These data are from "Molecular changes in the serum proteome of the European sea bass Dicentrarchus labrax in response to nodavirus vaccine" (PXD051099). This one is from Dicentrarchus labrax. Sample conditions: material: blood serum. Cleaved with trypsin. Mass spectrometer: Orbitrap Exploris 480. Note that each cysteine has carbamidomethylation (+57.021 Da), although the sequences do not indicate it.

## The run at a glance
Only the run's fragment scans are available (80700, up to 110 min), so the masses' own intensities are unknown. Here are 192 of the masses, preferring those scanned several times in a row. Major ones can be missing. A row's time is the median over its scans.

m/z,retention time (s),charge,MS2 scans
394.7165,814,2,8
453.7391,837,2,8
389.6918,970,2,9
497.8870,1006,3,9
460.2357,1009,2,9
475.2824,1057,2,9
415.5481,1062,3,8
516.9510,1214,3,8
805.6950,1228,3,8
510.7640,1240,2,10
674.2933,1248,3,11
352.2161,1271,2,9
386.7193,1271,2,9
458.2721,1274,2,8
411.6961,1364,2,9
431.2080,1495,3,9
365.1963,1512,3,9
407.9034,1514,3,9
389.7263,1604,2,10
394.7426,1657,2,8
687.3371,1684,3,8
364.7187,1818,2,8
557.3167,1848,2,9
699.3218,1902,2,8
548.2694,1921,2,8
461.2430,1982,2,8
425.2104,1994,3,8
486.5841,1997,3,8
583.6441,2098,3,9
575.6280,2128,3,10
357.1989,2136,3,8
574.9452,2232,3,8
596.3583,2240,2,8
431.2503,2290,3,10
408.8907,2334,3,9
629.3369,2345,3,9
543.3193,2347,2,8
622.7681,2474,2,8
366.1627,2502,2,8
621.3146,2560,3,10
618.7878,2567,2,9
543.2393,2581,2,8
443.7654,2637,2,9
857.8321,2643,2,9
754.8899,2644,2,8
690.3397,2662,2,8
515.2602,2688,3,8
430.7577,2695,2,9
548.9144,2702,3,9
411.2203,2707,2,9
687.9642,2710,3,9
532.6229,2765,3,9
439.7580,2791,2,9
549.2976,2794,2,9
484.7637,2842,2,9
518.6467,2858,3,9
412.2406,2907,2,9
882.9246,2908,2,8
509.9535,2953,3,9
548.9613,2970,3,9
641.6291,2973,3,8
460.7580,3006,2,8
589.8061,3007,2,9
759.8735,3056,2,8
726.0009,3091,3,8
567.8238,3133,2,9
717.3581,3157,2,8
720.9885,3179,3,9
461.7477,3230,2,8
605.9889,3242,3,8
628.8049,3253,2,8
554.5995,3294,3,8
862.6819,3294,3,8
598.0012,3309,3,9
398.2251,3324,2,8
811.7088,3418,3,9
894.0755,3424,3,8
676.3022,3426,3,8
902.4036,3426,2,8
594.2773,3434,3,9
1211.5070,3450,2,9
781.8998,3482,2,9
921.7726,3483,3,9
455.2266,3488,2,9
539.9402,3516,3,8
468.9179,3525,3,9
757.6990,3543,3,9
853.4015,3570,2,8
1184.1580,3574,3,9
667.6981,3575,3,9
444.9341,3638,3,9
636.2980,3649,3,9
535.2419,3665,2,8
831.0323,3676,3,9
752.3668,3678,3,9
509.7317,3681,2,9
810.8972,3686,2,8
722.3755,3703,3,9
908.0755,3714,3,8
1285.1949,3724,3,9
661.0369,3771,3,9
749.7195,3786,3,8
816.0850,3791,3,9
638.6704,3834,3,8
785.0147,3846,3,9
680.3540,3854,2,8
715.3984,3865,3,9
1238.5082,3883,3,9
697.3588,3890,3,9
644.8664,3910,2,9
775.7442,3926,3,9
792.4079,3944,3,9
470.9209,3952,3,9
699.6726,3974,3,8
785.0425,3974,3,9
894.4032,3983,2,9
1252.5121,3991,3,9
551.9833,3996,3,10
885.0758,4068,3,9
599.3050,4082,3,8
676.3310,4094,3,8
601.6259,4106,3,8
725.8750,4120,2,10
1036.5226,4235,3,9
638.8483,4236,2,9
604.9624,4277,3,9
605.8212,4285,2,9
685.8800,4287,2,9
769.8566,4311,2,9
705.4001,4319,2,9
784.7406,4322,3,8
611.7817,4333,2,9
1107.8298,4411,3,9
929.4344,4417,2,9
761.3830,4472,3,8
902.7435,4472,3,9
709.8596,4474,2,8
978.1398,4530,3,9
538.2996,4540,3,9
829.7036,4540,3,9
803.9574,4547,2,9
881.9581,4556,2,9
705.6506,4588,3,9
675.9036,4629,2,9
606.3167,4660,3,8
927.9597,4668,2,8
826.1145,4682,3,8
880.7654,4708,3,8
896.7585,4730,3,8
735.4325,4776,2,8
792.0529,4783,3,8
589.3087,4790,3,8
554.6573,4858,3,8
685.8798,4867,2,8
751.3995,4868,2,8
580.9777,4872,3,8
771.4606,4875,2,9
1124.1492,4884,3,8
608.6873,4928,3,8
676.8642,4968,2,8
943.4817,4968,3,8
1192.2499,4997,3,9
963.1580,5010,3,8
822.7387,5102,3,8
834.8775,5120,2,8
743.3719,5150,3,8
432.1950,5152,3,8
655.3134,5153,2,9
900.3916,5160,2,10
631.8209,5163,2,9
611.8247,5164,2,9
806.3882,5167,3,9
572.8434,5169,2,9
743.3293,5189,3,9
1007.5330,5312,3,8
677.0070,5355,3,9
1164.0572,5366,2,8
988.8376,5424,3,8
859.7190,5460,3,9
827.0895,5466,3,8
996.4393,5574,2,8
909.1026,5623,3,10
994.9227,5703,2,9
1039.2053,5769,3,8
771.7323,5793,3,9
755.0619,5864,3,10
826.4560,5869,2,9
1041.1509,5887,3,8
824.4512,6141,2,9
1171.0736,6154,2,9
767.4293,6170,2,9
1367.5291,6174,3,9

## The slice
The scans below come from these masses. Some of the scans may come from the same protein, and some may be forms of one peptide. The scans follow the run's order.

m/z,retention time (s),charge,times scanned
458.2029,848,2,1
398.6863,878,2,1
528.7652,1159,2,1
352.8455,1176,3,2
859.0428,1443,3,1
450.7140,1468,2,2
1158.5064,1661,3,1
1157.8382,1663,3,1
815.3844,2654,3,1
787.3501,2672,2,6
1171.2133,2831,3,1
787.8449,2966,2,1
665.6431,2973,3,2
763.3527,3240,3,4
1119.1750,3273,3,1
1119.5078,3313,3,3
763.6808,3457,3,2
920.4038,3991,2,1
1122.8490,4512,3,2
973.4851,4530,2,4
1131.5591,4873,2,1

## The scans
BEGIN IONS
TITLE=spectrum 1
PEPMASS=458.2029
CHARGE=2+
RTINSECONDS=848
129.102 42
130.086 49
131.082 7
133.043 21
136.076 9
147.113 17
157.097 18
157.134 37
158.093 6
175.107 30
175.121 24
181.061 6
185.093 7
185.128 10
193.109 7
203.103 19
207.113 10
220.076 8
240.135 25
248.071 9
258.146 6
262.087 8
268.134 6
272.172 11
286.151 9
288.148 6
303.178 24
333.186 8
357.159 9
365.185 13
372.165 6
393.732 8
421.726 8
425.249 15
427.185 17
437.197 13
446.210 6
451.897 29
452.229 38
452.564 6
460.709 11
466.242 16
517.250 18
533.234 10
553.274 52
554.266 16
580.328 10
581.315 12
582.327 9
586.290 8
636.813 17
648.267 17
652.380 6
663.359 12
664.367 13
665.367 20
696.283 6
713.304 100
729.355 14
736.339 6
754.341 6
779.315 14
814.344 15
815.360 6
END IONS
Suggested sequence: TTCSYQR
Confidence: 99%
Peak annotations: 133.04 [imm C(cam)], 136.08 [imm Y], 158.09 [y1-NH3+], 175.11 [a2+], 175.12 [y1+], 185.09 [b2-H2O+], 203.10 [b2+], 268.13 [y4-H2O++], 286.15 [y2-NH3+], 303.18 [y2+], 357.16 [y5++], 466.24 [y3+], 553.27 [y4+], 696.28 [y5-NH3+], 713.30 [y5+]

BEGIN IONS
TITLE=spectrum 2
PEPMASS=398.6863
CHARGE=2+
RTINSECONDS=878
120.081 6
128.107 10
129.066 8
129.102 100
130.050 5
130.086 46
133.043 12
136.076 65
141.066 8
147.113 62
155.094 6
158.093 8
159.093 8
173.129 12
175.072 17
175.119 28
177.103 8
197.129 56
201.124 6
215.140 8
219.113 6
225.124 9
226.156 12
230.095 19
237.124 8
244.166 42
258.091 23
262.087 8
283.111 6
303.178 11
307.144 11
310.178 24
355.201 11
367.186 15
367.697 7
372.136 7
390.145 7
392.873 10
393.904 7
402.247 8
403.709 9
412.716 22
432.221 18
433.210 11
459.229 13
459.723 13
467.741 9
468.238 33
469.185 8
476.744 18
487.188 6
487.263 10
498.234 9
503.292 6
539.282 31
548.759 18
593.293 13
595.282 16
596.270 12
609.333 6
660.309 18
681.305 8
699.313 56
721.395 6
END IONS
Suggested sequence: PCAGTYK
Confidence: 98%
Peak annotations: 129.10 [y1-H2O+], 130.09 [y1-NH3+], 133.04 [imm C(cam)], 136.08 [imm Y], 147.11 [y1+], 230.10 [a2+], 258.09 [b2+], 310.18 [y2+], 390.15 [internal-CAGT], 469.19 [b5-H2O+], 539.28 [y5+], 681.31 [y6-H2O+], 699.31 [y6+]

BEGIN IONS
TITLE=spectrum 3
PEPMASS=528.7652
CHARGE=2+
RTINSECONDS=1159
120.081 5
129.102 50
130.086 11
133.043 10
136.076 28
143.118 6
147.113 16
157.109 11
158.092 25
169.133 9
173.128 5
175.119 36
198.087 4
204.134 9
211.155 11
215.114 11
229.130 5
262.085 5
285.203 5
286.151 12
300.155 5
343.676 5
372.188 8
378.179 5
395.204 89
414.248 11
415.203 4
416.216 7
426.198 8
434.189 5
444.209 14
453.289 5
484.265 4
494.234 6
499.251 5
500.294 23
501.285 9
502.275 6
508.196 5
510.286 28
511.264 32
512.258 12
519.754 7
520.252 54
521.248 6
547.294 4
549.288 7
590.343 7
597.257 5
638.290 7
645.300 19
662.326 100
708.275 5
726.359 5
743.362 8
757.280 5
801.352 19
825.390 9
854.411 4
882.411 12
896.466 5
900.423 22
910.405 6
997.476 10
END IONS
Suggested sequence: RVYGADYGR
Confidence: 99%
Peak annotations: 136.08 [imm Y], 157.11 [y1-H2O+], 158.09 [y1-NH3+], 175.12 [y1+], 215.11 [y2-NH3+], 378.18 [y3-NH3+], 395.20 [y3+], 519.75 [precursor-H2O++], 520.25 [precursor-NH3++], 547.29 [b5+], 638.29 [y6+], 645.30 [b6-NH3+], 662.33 [b6+], 801.35 [y7+], 825.39 [b7+], 854.41 [a8+], 882.41 [b8+], 900.42 [y8+]

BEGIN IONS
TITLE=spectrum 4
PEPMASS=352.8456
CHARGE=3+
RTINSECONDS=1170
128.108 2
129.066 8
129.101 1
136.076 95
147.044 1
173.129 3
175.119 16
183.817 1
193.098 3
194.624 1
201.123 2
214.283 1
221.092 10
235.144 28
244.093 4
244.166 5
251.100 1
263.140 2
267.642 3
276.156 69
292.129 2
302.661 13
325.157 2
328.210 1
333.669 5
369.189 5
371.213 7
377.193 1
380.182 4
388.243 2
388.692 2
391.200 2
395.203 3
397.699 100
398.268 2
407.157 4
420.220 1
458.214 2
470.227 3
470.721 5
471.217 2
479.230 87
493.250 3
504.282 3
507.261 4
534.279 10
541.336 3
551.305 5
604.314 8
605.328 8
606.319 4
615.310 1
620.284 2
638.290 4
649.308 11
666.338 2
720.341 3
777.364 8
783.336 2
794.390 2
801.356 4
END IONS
Suggested sequence: VYGADYGRR
Confidence: 99%
Peak annotations: 129.07 [internal-GA], 136.08 [imm Y], 175.12 [y1+], 193.10 [internal-YG-CO], 194.62 [y3++], 221.09 [internal-YG], 235.14 [a2+], 244.09 [internal-GAD], 263.14 [b2+], 267.64 [y4-NH3++], 276.16 [y4++], 292.13 [internal-YGA], 325.16 [y5-NH3++], 333.67 [y5++], 369.19 [y6++], 371.21 [y3-NH3+], 377.19 [internal-YGR], 388.24 [y3+], 388.69 [y7-H2O++], 391.20 [b4+], 397.70 [y7++], 407.16 [internal-YGAD], 470.23 [y8-H2O++], 470.72 [y8-NH3++], 479.23 [y8++], 534.28 [y4-NH3+], 551.31 [y4+], 649.31 [y5-NH3+], 666.34 [y5+], 720.34 [y6-NH3+], 777.36 [y7-NH3+], 794.39 [y7+]

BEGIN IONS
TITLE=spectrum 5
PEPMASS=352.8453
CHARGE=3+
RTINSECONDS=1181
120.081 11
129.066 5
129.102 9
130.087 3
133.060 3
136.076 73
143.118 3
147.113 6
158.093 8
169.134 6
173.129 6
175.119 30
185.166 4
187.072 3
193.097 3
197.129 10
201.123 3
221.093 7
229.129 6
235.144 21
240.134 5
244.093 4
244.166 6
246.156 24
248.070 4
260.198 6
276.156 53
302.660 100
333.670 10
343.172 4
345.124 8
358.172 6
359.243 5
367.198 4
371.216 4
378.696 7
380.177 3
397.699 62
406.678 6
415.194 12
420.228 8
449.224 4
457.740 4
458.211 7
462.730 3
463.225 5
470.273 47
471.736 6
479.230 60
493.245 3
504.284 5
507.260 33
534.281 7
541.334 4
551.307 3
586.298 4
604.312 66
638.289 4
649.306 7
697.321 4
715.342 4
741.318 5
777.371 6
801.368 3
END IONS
The same precursor as scan 4 and at about the same time. The peaks in common include that scan's y1+, y4+, y4++, y5++, y7++ and y8++.
Suggested sequence: VYGADYGRR
Confidence: 99%
Peak annotations: 129.07 [internal-GA], 136.08 [imm Y], 158.09 [y1-NH3+], 175.12 [y1+], 187.07 [internal-AD], 193.10 [internal-YG-CO], 221.09 [internal-YG], 235.14 [a2+], 244.09 [internal-GAD], 276.16 [y4++], 333.67 [y5++], 371.22 [y3-NH3+], 397.70 [y7++], 479.23 [y8++], 534.28 [y4-NH3+], 551.31 [y4+], 649.31 [y5-NH3+], 777.37 [y7-NH3+]

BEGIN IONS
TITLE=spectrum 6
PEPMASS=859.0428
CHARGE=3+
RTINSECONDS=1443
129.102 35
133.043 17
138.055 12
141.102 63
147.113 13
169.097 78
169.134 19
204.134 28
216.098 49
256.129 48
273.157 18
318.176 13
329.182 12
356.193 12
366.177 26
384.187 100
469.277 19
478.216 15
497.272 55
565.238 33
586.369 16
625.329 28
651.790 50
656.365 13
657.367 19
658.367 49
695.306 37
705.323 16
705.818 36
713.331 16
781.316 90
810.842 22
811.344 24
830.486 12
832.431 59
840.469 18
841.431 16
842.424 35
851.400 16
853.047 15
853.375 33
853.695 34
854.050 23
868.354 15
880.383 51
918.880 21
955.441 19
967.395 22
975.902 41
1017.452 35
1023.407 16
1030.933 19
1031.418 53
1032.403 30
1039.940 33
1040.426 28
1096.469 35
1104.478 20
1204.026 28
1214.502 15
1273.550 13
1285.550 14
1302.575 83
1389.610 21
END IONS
Suggested sequence: PASQIQNTDCASPTSHVSESCNGK
Confidence: 99%
Peak annotations: 129.10 [y1-H2O+], 133.04 [imm C(cam)], 141.10 [a2+], 147.11 [y1+], 169.10 [b2+], 204.13 [y2+], 216.10 [internal-SQ], 256.13 [b3+], 318.18 [y3+], 329.18 [internal-SQI], 356.19 [a4+], 366.18 [b4-H2O+], 384.19 [b4+], 469.28 [a5+], 497.27 [b5+], 565.24 [y5+], 625.33 [b6+], 651.79 [y12++], 695.31 [y13++], 781.32 [y7+], 810.84 [y15++], 811.34 [y15++ M+1], 853.05 [precursor-H2O+++], 853.38 [precursor-NH3+++], 868.35 [y16++], 880.38 [y8+], 918.88 [y17++], 955.44 [b9+], 967.40 [y18-NH3++], 975.90 [y18++], 1017.45 [y9+], 1030.93 [y19-H2O++], 1031.42 [y19-NH3++], 1039.94 [y19++], 1096.47 [y20++], 1104.48 [y10+], 1204.03 [y22++], 1273.55 [b12+], 1285.55 [y12-NH3+], 1302.58 [y12+], 1389.61 [y13+]

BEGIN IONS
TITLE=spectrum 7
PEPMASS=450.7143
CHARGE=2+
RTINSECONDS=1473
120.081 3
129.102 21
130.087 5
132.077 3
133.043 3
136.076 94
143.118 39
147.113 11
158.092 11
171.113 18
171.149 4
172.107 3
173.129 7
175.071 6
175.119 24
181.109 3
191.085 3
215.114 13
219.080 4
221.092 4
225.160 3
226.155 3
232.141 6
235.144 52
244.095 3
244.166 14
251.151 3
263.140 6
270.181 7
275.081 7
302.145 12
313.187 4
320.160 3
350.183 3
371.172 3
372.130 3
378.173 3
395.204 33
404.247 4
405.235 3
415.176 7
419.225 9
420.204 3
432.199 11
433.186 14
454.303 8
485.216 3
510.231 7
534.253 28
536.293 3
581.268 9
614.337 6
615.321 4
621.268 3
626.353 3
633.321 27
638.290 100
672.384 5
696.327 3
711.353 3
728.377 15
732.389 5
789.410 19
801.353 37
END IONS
Relative to scan 4, the neutral mass is about 156.10 Da lighter. The peaks in common include that scan's b2+ and y1+. Shifted by that mass: scan 4's y3+ to 232.14 (y2+ here), y4+ to 395.20 (y3+ here), y5+ to 510.23 (y4+ here), y7+ to 638.29 (y6+ here).
Suggested sequence: VYGADYGR
Confidence: 99%
Peak annotations: 136.08 [imm Y], 158.09 [y1-NH3+], 175.12 [y1+], 215.11 [y2-NH3+], 221.09 [internal-YG], 232.14 [y2+], 235.14 [a2+], 244.10 [internal-GAD], 263.14 [b2+], 320.16 [b3+], 395.20 [y3+], 510.23 [y4+], 581.27 [y5+], 621.27 [y6-NH3+], 638.29 [y6+], 801.35 [y7+]

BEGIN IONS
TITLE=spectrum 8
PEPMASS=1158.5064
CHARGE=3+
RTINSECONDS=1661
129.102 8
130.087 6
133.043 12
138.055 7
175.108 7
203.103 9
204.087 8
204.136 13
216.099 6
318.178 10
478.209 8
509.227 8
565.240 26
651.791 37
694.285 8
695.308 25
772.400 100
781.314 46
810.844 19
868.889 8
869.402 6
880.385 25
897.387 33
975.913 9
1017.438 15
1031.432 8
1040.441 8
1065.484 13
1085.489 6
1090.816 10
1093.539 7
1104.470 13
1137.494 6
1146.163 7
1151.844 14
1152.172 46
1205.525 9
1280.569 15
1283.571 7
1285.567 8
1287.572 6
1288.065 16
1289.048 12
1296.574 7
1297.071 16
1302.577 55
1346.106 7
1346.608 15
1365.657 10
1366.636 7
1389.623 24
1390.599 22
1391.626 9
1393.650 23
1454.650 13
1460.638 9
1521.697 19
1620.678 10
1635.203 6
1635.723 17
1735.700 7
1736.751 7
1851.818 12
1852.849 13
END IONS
Suggested sequence: TTCSYQRPASQIQNTDCASPTSHVSESCNGK picked at isotope +2
Confidence: 99%
Peak annotations: 129.10 [y1-H2O+], 130.09 [y1-NH3+], 133.04 [imm C(cam)], 175.11 [a2+], 203.10 [b2+], 204.14 [y2+], 216.10 [internal-SQ], 318.18 [y3+], 478.21 [y4+], 509.23 [y9++], 565.24 [y5+], 651.79 [y12++], 694.29 [y6+], 695.31 [y13++], 781.31 [y7+], 810.84 [y15++], 880.39 [y8+], 897.39 [b7+], 975.91 [y18++], 1017.44 [y9+], 1031.43 [y19-NH3++], 1065.48 [b9+], 1085.49 [b19++], 1104.47 [y10+], 1151.84 [precursor-H2O+++], 1152.17 [precursor-NH3+++], 1205.53 [y11+], 1280.57 [b11+], 1285.57 [y12-NH3+], 1287.57 [b23-H2O++], 1288.07 [y24++], 1296.57 [b23++], 1297.07 [b23++ M+1], 1302.58 [y12+], 1346.11 [b24++], 1346.61 [b24++ M+1], 1365.66 [a12+], 1389.62 [y13+], 1393.65 [b12+], 1460.64 [y14+], 1521.70 [b13+], 1620.68 [y15+], 1635.20 [y29++], 1735.70 [y16+], 1851.82 [b16+]

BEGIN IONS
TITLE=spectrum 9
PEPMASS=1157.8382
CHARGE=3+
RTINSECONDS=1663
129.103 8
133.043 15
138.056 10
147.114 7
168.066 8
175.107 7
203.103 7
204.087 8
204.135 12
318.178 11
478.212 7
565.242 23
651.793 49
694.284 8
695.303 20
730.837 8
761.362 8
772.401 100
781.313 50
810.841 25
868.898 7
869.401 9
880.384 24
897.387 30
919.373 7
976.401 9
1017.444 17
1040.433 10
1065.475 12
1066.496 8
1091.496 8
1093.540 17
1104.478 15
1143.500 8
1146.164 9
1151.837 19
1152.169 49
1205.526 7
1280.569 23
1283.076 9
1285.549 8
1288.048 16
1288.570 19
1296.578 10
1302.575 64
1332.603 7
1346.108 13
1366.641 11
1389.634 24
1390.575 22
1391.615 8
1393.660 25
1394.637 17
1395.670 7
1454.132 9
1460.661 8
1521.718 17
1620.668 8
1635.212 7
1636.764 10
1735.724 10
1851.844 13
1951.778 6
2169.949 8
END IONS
Against scan 6, the neutral mass is about 896.39 Da heavier. The peaks in common include scan 6's y7+, y8+, y9+, y10+, y12+, y12++, y13++ and y15++. Shifted by that mass: scan 6's b2+ to 1065.48 (b9+ here), b4+ to 1280.57 (b11+ here), b5+ to 1393.66 (b12+ here), b6+ to 1521.72 (b13+ here), b9+ to 1851.84 (b16+ here).
Suggested sequence: TTCSYQRPASQIQNTDCASPTSHVSESCNGK
Confidence: 99%
Peak annotations: 129.10 [y1-H2O+], 133.04 [imm C(cam)], 147.11 [y1+], 175.11 [a2+], 203.10 [b2+], 204.14 [y2+], 318.18 [y3+], 478.21 [y4+], 565.24 [y5+], 651.79 [y12++], 694.28 [y6+], 695.30 [y13++], 730.84 [y14++], 761.36 [b13++], 781.31 [y7+], 810.84 [y15++], 868.90 [b15++], 869.40 [a7+], 880.38 [y8+], 897.39 [b7+], 1017.44 [y9+], 1065.48 [b9+], 1104.48 [y10+], 1151.84 [precursor-H2O+++], 1152.17 [precursor-NH3+++], 1205.53 [y11+], 1280.57 [b11+], 1285.55 [y12-NH3+], 1288.05 [y24++], 1296.58 [b23++], 1302.58 [y12+], 1346.11 [b24++], 1389.63 [b25++], 1393.66 [b12+], 1454.13 [b26++], 1460.66 [y14+], 1521.72 [b13+], 1620.67 [y15+], 1635.21 [y29++], 1735.72 [y16+], 1851.84 [b16+], 2169.95 [b19+]

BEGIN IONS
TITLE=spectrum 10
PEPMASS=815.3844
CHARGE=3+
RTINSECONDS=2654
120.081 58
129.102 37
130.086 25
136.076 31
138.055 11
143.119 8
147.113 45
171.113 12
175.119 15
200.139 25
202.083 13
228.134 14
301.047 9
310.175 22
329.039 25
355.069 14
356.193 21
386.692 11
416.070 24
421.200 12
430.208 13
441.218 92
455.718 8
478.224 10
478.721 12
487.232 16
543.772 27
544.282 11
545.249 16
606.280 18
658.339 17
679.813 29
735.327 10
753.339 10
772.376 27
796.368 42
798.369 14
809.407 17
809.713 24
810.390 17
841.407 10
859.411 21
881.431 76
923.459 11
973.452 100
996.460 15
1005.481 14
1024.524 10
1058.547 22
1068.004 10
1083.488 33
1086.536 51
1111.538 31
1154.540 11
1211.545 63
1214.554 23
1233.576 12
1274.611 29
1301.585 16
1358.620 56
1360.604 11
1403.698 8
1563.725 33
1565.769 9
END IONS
Suggested sequence: RVCELNSNIFGASDPCRGTYK
Confidence: 99%
Peak annotations: 120.08 [b2-NH3++], 129.10 [y1-H2O+], 130.09 [y1-NH3+], 136.08 [imm Y], 147.11 [y1+], 200.14 [internal-LN-CO], 202.08 [internal-NS], 228.13 [internal-LN], 310.18 [y2+], 386.69 [b6++], 421.20 [b7-H2O++], 430.21 [b7++], 441.22 [y7++], 478.22 [b8-H2O++], 478.72 [b8-NH3++], 487.23 [b8++], 543.77 [b9++], 545.25 [b4+], 606.28 [y11++], 658.34 [b5+], 679.81 [y12++], 735.33 [internal-PCRGTY], 772.38 [b6+], 809.71 [precursor-NH3+++], 841.41 [b7-H2O+], 859.41 [b7+], 881.43 [y7+], 973.45 [b8+], 996.46 [y8+], 1058.55 [a9+], 1068.00 [b19++], 1083.49 [y9+], 1086.54 [b9+], 1154.54 [y10+], 1211.55 [y11+], 1358.62 [y12+], 1563.73 [b14+]

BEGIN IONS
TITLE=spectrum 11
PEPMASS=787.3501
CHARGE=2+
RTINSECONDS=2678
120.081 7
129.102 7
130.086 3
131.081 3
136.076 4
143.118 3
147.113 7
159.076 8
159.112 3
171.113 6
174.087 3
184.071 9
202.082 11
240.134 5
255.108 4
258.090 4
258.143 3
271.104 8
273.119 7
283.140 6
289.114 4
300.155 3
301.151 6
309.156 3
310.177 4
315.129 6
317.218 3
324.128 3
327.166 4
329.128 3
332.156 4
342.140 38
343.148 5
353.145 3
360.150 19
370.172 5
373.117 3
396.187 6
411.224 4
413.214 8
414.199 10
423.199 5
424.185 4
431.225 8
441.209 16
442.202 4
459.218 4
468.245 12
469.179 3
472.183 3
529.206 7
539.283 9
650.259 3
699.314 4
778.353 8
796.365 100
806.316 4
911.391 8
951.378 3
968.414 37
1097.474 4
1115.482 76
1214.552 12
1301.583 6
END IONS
Against scan 2, the neutral mass is about 777.33 Da heavier. The peaks in common include that scan's y1+, y2+, y5+ and y6+.
Suggested sequence: ASNSVFGDPCAGTYK
Confidence: 99%
Peak annotations: 120.08 [imm F], 129.10 [y1-H2O+], 130.09 [y1-NH3+], 131.08 [a2+], 136.08 [imm Y], 147.11 [y1+], 159.08 [b2+], 174.09 [internal-SN-CO], 184.07 [internal-SN-H2O], 202.08 [internal-SN], 255.11 [b3-H2O+], 258.09 [internal-PC], 271.10 [internal-SNS-H2O], 273.12 [b3+], 283.14 [internal-NSV-H2O], 289.11 [internal-SNS], 301.15 [internal-NSV], 310.18 [y2+], 329.13 [internal-PCA], 332.16 [a4+], 342.14 [b4-H2O+], 360.15 [b4+], 373.12 [internal-DPC], 411.22 [y3+], 431.23 [a5+], 441.21 [b5-H2O+], 459.22 [b5+], 468.25 [y4+], 539.28 [y5+], 650.26 [internal-PCAGTY], 699.31 [y6+], 778.35 [precursor-H2O++], 796.37 [y7+], 911.39 [y8+], 968.41 [y9+], 1097.47 [y10-H2O+], 1115.48 [y10+], 1214.55 [y11+], 1301.58 [y12+]

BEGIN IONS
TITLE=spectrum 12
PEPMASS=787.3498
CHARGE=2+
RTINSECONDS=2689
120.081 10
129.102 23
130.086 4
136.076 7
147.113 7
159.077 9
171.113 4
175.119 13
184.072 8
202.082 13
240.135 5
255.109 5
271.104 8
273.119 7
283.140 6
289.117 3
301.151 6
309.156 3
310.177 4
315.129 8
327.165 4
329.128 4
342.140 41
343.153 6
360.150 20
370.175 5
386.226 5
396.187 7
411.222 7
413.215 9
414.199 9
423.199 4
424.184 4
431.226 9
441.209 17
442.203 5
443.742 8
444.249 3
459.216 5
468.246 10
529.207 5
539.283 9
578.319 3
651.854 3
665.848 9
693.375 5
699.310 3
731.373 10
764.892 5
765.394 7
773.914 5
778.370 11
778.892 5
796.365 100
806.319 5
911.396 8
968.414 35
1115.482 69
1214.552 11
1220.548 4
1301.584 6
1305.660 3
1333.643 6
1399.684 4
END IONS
Same precursor as scan 11 and at about the same time. The peaks in common include that scan's y5+, y6+, y7+, y8+, y9+, y10+, y11+ and y12+.
Suggested sequence: ASNSVFGDPCAGTYK
Confidence: 99%
Peak annotations: 120.08 [imm F], 129.10 [y1-H2O+], 130.09 [y1-NH3+], 136.08 [imm Y], 147.11 [y1+], 159.08 [b2+], 184.07 [internal-SN-H2O], 202.08 [internal-SN], 255.11 [b3-H2O+], 271.10 [internal-SNS-H2O], 273.12 [b3+], 283.14 [internal-NSV-H2O], 289.12 [internal-SNS], 301.15 [internal-NSV], 310.18 [y2+], 329.13 [internal-PCA], 342.14 [b4-H2O+], 360.15 [b4+], 411.22 [y3+], 431.23 [a5+], 441.21 [b5-H2O+], 459.22 [b5+], 468.25 [y4+], 539.28 [y5+], 699.31 [y6+], 796.37 [y7+], 911.40 [y8+], 968.41 [y9+], 1115.48 [y10+], 1214.55 [y11+], 1301.58 [y12+]

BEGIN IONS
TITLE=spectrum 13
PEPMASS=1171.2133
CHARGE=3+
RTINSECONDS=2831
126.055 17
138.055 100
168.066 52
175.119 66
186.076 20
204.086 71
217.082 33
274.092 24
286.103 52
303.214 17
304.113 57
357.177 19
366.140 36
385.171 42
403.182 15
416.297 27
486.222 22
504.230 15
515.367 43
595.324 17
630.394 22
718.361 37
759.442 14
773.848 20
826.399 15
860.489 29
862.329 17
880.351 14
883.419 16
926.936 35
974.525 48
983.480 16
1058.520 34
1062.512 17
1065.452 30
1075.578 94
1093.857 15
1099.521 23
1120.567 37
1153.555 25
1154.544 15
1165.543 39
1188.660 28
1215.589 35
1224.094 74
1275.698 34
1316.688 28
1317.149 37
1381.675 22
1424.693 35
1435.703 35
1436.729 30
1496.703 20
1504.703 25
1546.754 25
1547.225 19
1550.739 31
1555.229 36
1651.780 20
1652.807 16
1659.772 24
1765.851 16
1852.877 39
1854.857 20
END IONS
Suggested sequence: TDSVTCSEGKPQQQISNTDCSLTNTEDVLKR
Confidence: 99%
Peak annotations: 175.12 [y1+], 217.08 [b2+], 286.10 [b3-H2O+], 303.21 [y2+], 304.11 [b3+], 385.17 [b4-H2O+], 403.18 [b4+], 416.30 [y3+], 486.22 [b5-H2O+], 504.23 [b5+], 515.37 [y4+], 595.32 [internal-PQQQI], 630.39 [y5+], 718.36 [y12++], 759.44 [y6+], 773.85 [b14++], 826.40 [y14++], 860.49 [y7+], 862.33 [b8-H2O+], 880.35 [b8+], 883.42 [y15++], 926.94 [y16++], 974.53 [y8+], 983.48 [y17++], 1065.45 [b10+], 1075.58 [y9+], 1165.54 [precursor-NH3+++], 1188.66 [y10+], 1215.59 [y21-NH3++], 1224.09 [y21++], 1275.70 [y11+], 1424.69 [y25++], 1435.70 [y12+], 1504.70 [y26++], 1550.74 [y13+], 1555.23 [y27++], 1651.78 [y14+], 1659.77 [b15+], 1765.85 [y15+], 1852.88 [y16+]

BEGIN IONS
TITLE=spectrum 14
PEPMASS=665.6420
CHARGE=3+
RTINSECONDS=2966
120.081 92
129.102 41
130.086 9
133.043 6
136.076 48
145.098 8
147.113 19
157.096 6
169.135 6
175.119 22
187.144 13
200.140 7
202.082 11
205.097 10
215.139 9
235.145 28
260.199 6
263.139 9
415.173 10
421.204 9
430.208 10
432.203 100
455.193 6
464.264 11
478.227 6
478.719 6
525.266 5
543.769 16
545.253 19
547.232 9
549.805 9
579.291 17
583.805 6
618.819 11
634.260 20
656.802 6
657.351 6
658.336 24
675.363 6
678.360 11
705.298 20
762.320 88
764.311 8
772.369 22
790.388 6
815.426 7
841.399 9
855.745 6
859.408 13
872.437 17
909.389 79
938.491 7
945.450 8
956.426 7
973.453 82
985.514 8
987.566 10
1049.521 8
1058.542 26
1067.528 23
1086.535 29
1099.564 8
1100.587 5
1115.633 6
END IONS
Relative to scan 10, the neutral mass is about 449.23 Da lighter. Shared peaks include scan 10's b4+, b5+, b6+, b7+, b7++, b8+, b9+ and b9++. Shifted by that mass: that scan's y7+ to 432.20 (y3+ here), y8+ to 547.23 (y4+ here), y9+ to 634.26 (y5+ here), y10+ to 705.30 (y6+ here), y11+ to 762.32 (y7+ here).
Suggested sequence: RVCELNSNIFGASDPCR
Confidence: 99%
Peak annotations: 120.08 [b2-NH3++], 133.04 [imm C(cam)], 175.12 [y1+], 202.08 [internal-NS], 205.10 [internal-FG], 415.17 [y3-NH3+], 421.20 [b7-H2O++], 430.21 [b7++], 432.20 [y3+], 455.19 [y8++], 478.23 [b8-H2O++], 478.72 [b8-NH3++], 543.77 [b9++], 545.25 [b4+], 547.23 [y4+], 634.26 [y5+], 658.34 [b5+], 705.30 [y6+], 762.32 [y7+], 772.37 [b6+], 841.40 [b7-H2O+], 859.41 [b7+], 909.39 [y8+], 945.45 [a8+], 956.43 [b8-NH3+], 973.45 [b8+], 1058.54 [a9+], 1086.54 [b9+]

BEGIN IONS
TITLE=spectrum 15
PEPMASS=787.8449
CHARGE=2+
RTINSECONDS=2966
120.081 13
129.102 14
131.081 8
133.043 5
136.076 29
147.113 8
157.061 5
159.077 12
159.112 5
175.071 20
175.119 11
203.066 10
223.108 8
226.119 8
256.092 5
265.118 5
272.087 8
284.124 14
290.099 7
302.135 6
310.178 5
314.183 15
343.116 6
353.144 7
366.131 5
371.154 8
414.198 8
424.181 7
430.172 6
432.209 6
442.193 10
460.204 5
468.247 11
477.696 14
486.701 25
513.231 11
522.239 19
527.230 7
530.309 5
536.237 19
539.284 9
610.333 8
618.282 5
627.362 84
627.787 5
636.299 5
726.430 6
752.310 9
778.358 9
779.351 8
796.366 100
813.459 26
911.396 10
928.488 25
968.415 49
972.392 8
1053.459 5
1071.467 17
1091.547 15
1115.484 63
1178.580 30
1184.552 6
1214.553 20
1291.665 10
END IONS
Compared with scan 11, this peptide measures about 0.99 Da heavier. The peaks in common include that scan's y2+, y4+, y5+, y7+, y8+, y9+, y10+ and y11+. Shifted by that mass: scan 11's b5+ to 460.20.
Suggested sequence: ASN[Deamidated]SVFGDPCAGTYK
Confidence: 98%
Peak annotations: 120.08 [imm F], 129.10 [y1-H2O+], 131.08 [a2+], 133.04 [imm C(cam)], 136.08 [imm Y], 147.11 [y1+], 159.08 [b2+], 175.07 [internal-SN[Deamidated]-CO], 203.07 [internal-SN[Deamidated]], 256.09 [b3-H2O+], 265.12 [internal-TY], 272.09 [internal-SN[Deamidated]S-H2O], 284.12 [internal-N[Deamidated]SV-H2O], 290.10 [internal-SN[Deamidated]S], 302.14 [internal-N[Deamidated]SV], 310.18 [y2+], 432.21 [a5+], 442.19 [b5-H2O+], 460.20 [b5+], 468.25 [y4+], 539.28 [y5+], 778.36 [y7-H2O+], 796.37 [y7+], 911.40 [y8+], 968.42 [y9+], 1115.48 [y10+], 1214.55 [y11+]

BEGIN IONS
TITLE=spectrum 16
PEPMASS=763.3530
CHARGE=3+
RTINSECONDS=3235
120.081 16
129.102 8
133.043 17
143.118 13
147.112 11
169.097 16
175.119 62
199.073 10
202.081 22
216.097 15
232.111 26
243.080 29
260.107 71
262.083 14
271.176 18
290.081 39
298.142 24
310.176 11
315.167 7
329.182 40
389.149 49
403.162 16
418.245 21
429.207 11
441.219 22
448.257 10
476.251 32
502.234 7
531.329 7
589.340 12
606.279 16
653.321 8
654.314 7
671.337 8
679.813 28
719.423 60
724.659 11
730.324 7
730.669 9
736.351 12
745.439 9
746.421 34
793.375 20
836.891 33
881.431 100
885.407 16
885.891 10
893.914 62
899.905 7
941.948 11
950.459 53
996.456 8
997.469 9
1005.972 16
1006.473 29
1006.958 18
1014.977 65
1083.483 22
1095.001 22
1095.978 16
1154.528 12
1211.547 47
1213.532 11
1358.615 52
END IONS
Against scan 10, the neutral mass is about 156.09 Da lighter. Shared peaks include scan 10's y7++, y8+, y9+, y10+, y11+, y11++, y12+ and y12++. Moved by the same mass: that scan's b4+ to 389.15 (b3+ here), b5+ to 502.23 (b4+ here).
Suggested sequence: VCELNSNIFGASDPCRGTYK
Confidence: 99%
Peak annotations: 120.08 [imm F], 129.10 [y1-H2O+], 133.04 [imm C(cam)], 147.11 [y1+], 202.08 [internal-NS], 216.10 [internal-GAS], 232.11 [a2+], 260.11 [b2+], 290.08 [internal-CE], 310.18 [y2+], 315.17 [internal-LNS], 389.15 [b3+], 403.16 [internal-CEL], 429.21 [internal-LNSN], 441.22 [y7++], 502.23 [b4+], 606.28 [y11++], 679.81 [y12++], 736.35 [y13++], 793.38 [y14++], 836.89 [y15++], 881.43 [y7+], 885.41 [y16-NH3++], 893.91 [y16++], 941.95 [y17-NH3++], 950.46 [y17++], 996.46 [y8+], 1005.97 [y18-H2O++], 1006.47 [y18-H2O++ M+1], 1014.98 [y18++], 1083.48 [y9+], 1095.00 [y19++], 1154.53 [y10+], 1211.55 [y11+], 1358.62 [y12+]

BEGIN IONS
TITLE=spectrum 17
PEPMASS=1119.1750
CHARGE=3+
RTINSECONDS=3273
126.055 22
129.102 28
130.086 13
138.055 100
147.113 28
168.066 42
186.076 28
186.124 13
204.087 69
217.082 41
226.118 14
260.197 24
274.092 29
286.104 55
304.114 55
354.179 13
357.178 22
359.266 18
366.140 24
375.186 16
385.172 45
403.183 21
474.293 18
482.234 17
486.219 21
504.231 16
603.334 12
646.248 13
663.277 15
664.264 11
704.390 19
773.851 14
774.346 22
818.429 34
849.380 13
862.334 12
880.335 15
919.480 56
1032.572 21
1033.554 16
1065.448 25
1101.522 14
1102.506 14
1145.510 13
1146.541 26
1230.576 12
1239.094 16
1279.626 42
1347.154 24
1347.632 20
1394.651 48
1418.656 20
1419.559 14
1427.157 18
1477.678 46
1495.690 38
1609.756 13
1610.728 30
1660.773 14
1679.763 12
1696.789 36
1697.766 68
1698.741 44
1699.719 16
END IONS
Compared with scan 13, the neutral mass is about 156.11 Da lighter. Recurring here: that scan's b2+, b3+, b4+, b5+, b8+, b10+ and b14++. Moved by the same mass: scan 13's y6+ to 603.33 (y5+ here), y7+ to 704.39 (y6+ here), y8+ to 818.43 (y7+ here), y9+ to 919.48 (y8+ here), y13+ to 1394.65 (y12+ here).
Suggested sequence: TDSVTCSEGKPQQQISNTDCSLTNTEDVLK
Confidence: 99%
Peak annotations: 129.10 [y1-H2O+], 130.09 [y1-NH3+], 147.11 [y1+], 186.12 [internal-GK], 217.08 [b2+], 226.12 [internal-PQ], 260.20 [y2+], 286.10 [b3-H2O+], 304.11 [b3+], 354.18 [internal-PQQ], 359.27 [y3+], 375.19 [a4+], 385.17 [b4-H2O+], 403.18 [b4+], 474.29 [y4+], 482.23 [internal-PQQQ], 486.22 [b5-H2O+], 504.23 [b5+], 603.33 [y5+], 646.25 [b6-H2O+], 664.26 [b6+], 704.39 [y6+], 773.85 [b14++], 774.35 [b14++ M+1], 818.43 [y7+], 862.33 [b8-H2O+], 880.34 [b8+], 919.48 [y8+], 1032.57 [y9+], 1065.45 [b10+], 1279.63 [y11+], 1394.65 [y12+], 1477.68 [y13-H2O+], 1495.69 [y13+], 1609.76 [y14+], 1679.76 [y15-NH3+], 1696.79 [y15+]

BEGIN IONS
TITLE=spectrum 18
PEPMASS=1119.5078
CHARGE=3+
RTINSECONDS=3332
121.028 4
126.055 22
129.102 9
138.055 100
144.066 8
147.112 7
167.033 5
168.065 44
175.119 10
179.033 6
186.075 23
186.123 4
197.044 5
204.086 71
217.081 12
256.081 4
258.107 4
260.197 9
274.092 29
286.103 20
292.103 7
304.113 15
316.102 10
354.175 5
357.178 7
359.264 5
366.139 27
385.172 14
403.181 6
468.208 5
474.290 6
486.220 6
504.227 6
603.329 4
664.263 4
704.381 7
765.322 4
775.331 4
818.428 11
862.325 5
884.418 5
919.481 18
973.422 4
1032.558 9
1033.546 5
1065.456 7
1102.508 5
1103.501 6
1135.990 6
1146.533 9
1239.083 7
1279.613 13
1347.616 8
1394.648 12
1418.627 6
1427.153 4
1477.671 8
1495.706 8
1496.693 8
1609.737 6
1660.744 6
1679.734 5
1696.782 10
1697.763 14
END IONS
Compared with scan 17, the neutral mass is about 1.00 Da heavier. Recurring here: scan 17's y7+, y8+, y9+, y11+, y12+, y13+, y14+ and y15+.
Suggested sequence: TDSVTCSEGKPQQQ[Deamidated]ISNTDCSLTNTEDVLK
Confidence: 75%
Alternatives: TDSVTCSEGKPQQ[Deamidated]QISNTDCSLTNTEDVLK (10%); TDSVTCSEGKPQQQISN[Deamidated]TDCSLTNTEDVLK (5%); TDSVTCSEGKPQ[Deamidated]QQISNTDCSLTNTEDVLK (5%)
The doubt is over which residue is modified.
Peak annotations (first sequence): 129.10 [y1-H2O+], 147.11 [y1+], 217.08 [b2+], 260.20 [y2+], 286.10 [b3-H2O+], 304.11 [b3+], 354.18 [internal-PQQ], 359.26 [y3+], 385.17 [b4-H2O+], 403.18 [b4+], 474.29 [y4+], 486.22 [b5-H2O+], 504.23 [b5+], 603.33 [y5+], 664.26 [b6+], 704.38 [y6+], 765.32 [b14-H2O++], 818.43 [y7+], 862.33 [b8-H2O+], 919.48 [y8+], 973.42 [b18-NH3++], 1032.56 [y9+], 1065.46 [b10+], 1146.53 [y20++], 1239.08 [y22++], 1279.61 [y11+], 1394.65 [y12+], 1418.63 [b13+], 1427.15 [y25++], 1477.67 [y26++], 1495.71 [y13+], 1609.74 [y14+], 1660.74 [b15+], 1679.73 [y15-NH3+], 1696.78 [y15+]

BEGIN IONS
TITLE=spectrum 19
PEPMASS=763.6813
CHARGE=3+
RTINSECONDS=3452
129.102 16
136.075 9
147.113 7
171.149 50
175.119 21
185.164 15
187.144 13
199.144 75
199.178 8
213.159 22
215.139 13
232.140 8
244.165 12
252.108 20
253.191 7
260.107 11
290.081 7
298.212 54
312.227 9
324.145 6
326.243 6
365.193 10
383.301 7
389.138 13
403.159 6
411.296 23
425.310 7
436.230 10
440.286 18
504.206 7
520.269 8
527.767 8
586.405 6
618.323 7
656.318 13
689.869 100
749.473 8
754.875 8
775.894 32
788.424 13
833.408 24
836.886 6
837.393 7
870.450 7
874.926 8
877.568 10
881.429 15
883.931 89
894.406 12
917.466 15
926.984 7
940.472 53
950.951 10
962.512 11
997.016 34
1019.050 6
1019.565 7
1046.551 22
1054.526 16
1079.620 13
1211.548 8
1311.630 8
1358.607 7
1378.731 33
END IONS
Relative to scan 16, the neutral mass is about 0.98 Da heavier. Shared peaks include scan 16's b2+, y1+, y7+, y11+, y12+ and y15++. Shifted by that mass, divided by the ion's charge: that scan's y16++ to 894.41, y17++ to 950.95.
Suggested sequence: VCELN[Deamidated]SNIFGASDPCRGTYK
Confidence: 55%
Alternatives: VCELNSN[Deamidated]IFGASDPCRGTYK (35%)
The doubt is over which residue is modified.
Peak annotations (first sequence): 129.10 [y1-H2O+], 136.08 [imm Y], 147.11 [y1+], 260.11 [b2+], 836.89 [y15++], 837.39 [y15++ M+1], 881.43 [y7+], 894.41 [y16++], 950.95 [y17++], 1211.55 [y11+], 1358.61 [y12+]

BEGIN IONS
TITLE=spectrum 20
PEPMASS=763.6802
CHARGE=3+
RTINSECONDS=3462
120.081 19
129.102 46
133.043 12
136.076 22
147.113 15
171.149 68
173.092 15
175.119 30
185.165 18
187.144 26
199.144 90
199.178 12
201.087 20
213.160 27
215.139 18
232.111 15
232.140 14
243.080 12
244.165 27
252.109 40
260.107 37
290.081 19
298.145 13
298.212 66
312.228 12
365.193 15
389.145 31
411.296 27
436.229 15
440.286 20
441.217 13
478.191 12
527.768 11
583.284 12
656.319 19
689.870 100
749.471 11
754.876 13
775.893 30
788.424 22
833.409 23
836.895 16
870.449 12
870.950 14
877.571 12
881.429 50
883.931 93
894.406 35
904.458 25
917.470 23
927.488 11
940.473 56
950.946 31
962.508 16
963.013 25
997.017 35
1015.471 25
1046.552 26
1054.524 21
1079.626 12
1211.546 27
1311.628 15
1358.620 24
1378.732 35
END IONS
Against scan 16, the neutral mass is about 0.98 Da heavier. Shared peaks include that scan's b2+, b3+, y1+, y7+, y7++, y11+, y12+ and y15++. Moved by the same mass, divided by the ion's charge: scan 16's y16++ to 894.41, y17++ to 950.95, y18++ to 1015.47.
Suggested sequence: VCELN[Deamidated]SNIFGASDPCRGTYK
Confidence: 85%
Alternatives: VCELNSN[Deamidated]IFGASDPCRGTYK (5%)
The doubt is over which residue is modified.
Peak annotations (first sequence): 120.08 [imm F], 129.10 [y1-H2O+], 133.04 [imm C(cam)], 136.08 [imm Y], 147.11 [y1+], 232.11 [a2+], 260.11 [b2+], 389.15 [b3+], 441.22 [y7++], 836.90 [y15++], 881.43 [y7+], 894.41 [y16++], 950.95 [y17++], 1015.47 [y18++], 1211.55 [y11+], 1358.62 [y12+]

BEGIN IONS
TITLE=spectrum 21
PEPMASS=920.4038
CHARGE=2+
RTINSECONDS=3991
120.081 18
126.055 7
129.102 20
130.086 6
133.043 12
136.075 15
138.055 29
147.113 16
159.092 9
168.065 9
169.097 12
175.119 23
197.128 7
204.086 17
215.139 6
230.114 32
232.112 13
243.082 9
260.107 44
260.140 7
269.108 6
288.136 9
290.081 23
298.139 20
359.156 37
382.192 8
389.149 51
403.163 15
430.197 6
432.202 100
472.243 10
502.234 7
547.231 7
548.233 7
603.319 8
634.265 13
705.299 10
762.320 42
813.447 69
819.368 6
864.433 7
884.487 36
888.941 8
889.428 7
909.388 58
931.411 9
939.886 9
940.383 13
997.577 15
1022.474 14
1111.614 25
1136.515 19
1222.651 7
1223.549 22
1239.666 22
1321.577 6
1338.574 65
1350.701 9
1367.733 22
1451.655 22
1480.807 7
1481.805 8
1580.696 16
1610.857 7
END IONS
Against scan 20, the neutral mass is about 449.23 Da lighter. Shared peaks include that scan's b2+ and b3+. Moved by the same mass: scan 20's y7+ to 432.20 (y3+ here), y11+ to 762.32 (y7+ here), y12+ to 909.39 (y8+ here).
Suggested sequence: VCELN[Deamidated]SNIFGASDPCR
Confidence: 99%
Peak annotations: 120.08 [imm F], 133.04 [imm C(cam)], 175.12 [y1+], 232.11 [a2+], 260.11 [b2+], 290.08 [internal-CE], 389.15 [b3+], 403.16 [internal-CEL], 432.20 [y3+], 502.23 [b4+], 547.23 [y4+], 634.27 [y5+], 705.30 [y6+], 762.32 [y7+], 909.39 [y8+], 931.41 [b8+], 1022.47 [y9+], 1136.52 [y10+], 1223.55 [y11+], 1338.57 [y12+], 1451.66 [y13+], 1580.70 [y14+]

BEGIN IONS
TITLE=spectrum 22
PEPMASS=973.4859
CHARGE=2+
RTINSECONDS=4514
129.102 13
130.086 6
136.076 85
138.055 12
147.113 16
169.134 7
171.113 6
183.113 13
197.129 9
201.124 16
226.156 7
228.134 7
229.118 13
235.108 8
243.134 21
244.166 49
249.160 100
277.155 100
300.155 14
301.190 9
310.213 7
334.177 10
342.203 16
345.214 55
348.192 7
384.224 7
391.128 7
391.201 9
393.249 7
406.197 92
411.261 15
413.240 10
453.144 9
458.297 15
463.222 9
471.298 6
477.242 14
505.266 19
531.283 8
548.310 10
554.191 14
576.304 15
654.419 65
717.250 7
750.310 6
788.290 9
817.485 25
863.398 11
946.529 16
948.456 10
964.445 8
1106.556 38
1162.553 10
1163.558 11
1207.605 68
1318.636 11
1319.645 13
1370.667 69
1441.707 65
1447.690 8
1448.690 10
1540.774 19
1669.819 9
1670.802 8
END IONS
Suggested sequence: YLEVAYTCEYPVITPK
Confidence: 99%
Peak annotations: 129.10 [y1-H2O+], 130.09 [y1-NH3+], 136.08 [imm Y], 147.11 [y1+], 169.13 [internal-PV-CO], 171.11 [internal-VA], 197.13 [internal-PV], 201.12 [internal-EV-CO], 226.16 [y2-H2O+], 229.12 [internal-EV], 235.11 [internal-AY], 243.13 [internal-LE], 244.17 [y2+], 249.16 [a2+], 277.16 [b2+], 300.16 [internal-EVA], 310.21 [internal-PVI], 334.18 [internal-VAY], 342.20 [internal-LEV], 345.21 [y3+], 391.13 [internal-TCE], 406.20 [b3+], 411.26 [internal-PVIT], 413.24 [internal-LEVA], 453.14 [internal-CEY], 458.30 [y4+], 463.22 [internal-EVAY], 505.27 [b4+], 548.31 [a5+], 554.19 [internal-YTCE], 576.30 [b5+], 654.42 [y6+], 817.49 [y7+], 946.53 [y8+], 1106.56 [y9+], 1207.61 [y10+], 1370.67 [y11+], 1441.71 [y12+], 1540.77 [y13+], 1669.82 [y14+]
Probably mixed in: VGINIEGVDVSAGIQAGGCK [z=2] - 384.22 [b4+], 948.46 [y10+], 1162.55 [y12+], 1318.64 [y14+], 1447.69 [y15+]

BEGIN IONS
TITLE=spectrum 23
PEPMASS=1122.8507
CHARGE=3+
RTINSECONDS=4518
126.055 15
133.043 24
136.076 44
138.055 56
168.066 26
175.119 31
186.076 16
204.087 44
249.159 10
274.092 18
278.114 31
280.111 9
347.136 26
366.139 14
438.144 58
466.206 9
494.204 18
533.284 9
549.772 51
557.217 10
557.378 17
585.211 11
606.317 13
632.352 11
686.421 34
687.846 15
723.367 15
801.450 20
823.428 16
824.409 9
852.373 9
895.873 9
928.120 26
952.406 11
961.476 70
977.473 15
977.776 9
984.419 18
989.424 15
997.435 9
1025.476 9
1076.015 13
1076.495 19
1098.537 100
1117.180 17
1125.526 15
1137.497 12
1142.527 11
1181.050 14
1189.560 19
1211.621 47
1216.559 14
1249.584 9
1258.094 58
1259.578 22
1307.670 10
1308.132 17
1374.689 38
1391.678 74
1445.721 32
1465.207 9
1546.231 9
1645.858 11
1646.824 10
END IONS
Suggested sequence: YNCFPAVHQVTCEDSLAYLHCDEGLVIR
Confidence: 99%
Peak annotations: 133.04 [imm C(cam)], 136.08 [imm Y], 175.12 [y1+], 278.11 [b2+], 438.14 [b3+], 533.28 [internal-PAVHQ], 549.77 [y9++], 557.22 [a4+], 557.38 [y5+], 585.21 [b4+], 606.32 [y10++], 632.35 [internal-PAVHQV], 686.42 [y6+], 687.85 [y11++], 723.37 [y12++], 801.45 [y7+], 823.43 [y14++], 852.37 [b7+], 895.87 [b15-H2O++], 952.41 [b16-H2O++], 961.48 [y8+], 989.42 [b8+], 1025.48 [y17++], 1098.54 [y9+], 1117.18 [precursor-NH3+++], 1125.53 [y19++], 1181.05 [y20-NH3++], 1189.56 [y20++], 1211.62 [y10+], 1216.56 [b10+], 1249.58 [y21-NH3++], 1258.09 [y21++], 1374.69 [y11+], 1391.68 [y24++], 1445.72 [y12+], 1465.21 [y25++], 1645.86 [y14+]

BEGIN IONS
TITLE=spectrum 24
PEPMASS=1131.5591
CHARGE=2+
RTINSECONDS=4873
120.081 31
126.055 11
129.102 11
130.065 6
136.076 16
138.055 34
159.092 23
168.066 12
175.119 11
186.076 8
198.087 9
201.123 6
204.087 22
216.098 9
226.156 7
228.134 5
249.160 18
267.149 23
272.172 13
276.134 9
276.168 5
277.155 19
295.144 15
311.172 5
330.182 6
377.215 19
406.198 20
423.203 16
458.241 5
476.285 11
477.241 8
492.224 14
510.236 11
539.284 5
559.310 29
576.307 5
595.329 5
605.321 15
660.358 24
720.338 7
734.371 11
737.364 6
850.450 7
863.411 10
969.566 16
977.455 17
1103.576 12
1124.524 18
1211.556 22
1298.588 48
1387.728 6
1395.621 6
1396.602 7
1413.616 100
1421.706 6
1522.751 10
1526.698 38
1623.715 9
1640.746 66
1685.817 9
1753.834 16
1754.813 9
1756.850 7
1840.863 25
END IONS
Suggested sequence: YLEVAYTCEYPVITPKDTV picked at isotope +1
Confidence: 99%
Peak annotations: 136.08 [imm Y], 201.12 [y2-H2O+], 249.16 [a2+], 277.16 [b2+], 406.20 [b3+], 476.29 [y9-H2O++], 559.31 [y5+], 576.31 [b5+], 660.36 [y6+], 969.57 [y9+], 1421.71 [y12+], 1522.75 [y13+], 1685.82 [y14+], 1756.85 [y15+]

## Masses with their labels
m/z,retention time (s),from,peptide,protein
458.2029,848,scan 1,TTCSYQR,Uncharacterized protein (A0A8P4KDQ9)
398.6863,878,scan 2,PCAGTYK,Uncharacterized protein (A0A8P4KDQ9)
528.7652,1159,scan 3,RVYGADYGR,Uncharacterized protein (A0A8P4KDQ9)
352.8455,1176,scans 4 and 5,VYGADYGRR,Uncharacterized protein (A0A8P4KDQ9)
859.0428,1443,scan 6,PASQIQNTDCASPTSHVSESCNGK,Uncharacterized protein (A0A8P4KDQ9)
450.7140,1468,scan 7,VYGADYGR,Uncharacterized protein (A0A8P4KDQ9)
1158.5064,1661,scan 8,TTCSYQRPASQIQNTDCASPTSHVSESCNGK picked at isotope +2,Uncharacterized protein (A0A8P4KDQ9)
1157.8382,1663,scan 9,TTCSYQRPASQIQNTDCASPTSHVSESCNGK,Uncharacterized protein (A0A8P4KDQ9)
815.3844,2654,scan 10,RVCELNSNIFGASDPCRGTYK,Uncharacterized protein (A0A8P4KDQ9)
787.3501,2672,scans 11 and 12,ASNSVFGDPCAGTYK,Uncharacterized protein (A0A8P4KDQ9)
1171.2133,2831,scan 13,TDSVTCSEGKPQQQISNTDCSLTNTEDVLKR,Uncharacterized protein (A0A8P4KDQ9)
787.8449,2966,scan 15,ASN[Deamidated]SVFGDPCAGTYK,Uncharacterized protein (A0A8P4KDQ9)
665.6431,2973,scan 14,RVCELNSNIFGASDPCR,Uncharacterized protein (A0A8P4KDQ9)
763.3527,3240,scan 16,VCELNSNIFGASDPCRGTYK,Uncharacterized protein (A0A8P4KDQ9)
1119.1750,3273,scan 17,TDSVTCSEGKPQQQISNTDCSLTNTEDVLK,Uncharacterized protein (A0A8P4KDQ9)
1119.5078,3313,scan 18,TDSVTCSEGKPQQQ[Deamidated]ISNTDCSLTNTEDVLK (site uncertain),Uncharacterized protein (A0A8P4KDQ9)
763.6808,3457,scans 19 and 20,VCELN[Deamidated]SNIFGASDPCRGTYK (site uncertain),Uncharacterized protein (A0A8P4KDQ9)
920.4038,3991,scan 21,VCELN[Deamidated]SNIFGASDPCR,Uncharacterized protein (A0A8P4KDQ9)
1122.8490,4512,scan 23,YNCFPAVHQVTCEDSLAYLHCDEGLVIR,Uncharacterized protein (A0A8P4KDQ9)
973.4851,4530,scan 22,YLEVAYTCEYPVITPK,Uncharacterized protein (A0A8P4KDQ9)
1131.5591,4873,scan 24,YLEVAYTCEYPVITPKDTV picked at isotope +1,Uncharacterized protein (A0A8P4KDQ9)

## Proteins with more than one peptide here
- Scans 1, 2, 3, 4, 5, 6, 7, 8, 9, 10, 11, 12, 13, 14, 15, 16, 17, 18, 19, 20, 21, 22, 23 and 24: 17 peptides of Uncharacterized protein (A0A8P4KDQ9). These scans cover residues 209-239, 245-265, 271-307, 310-340 and 347-380 of its 380 residues.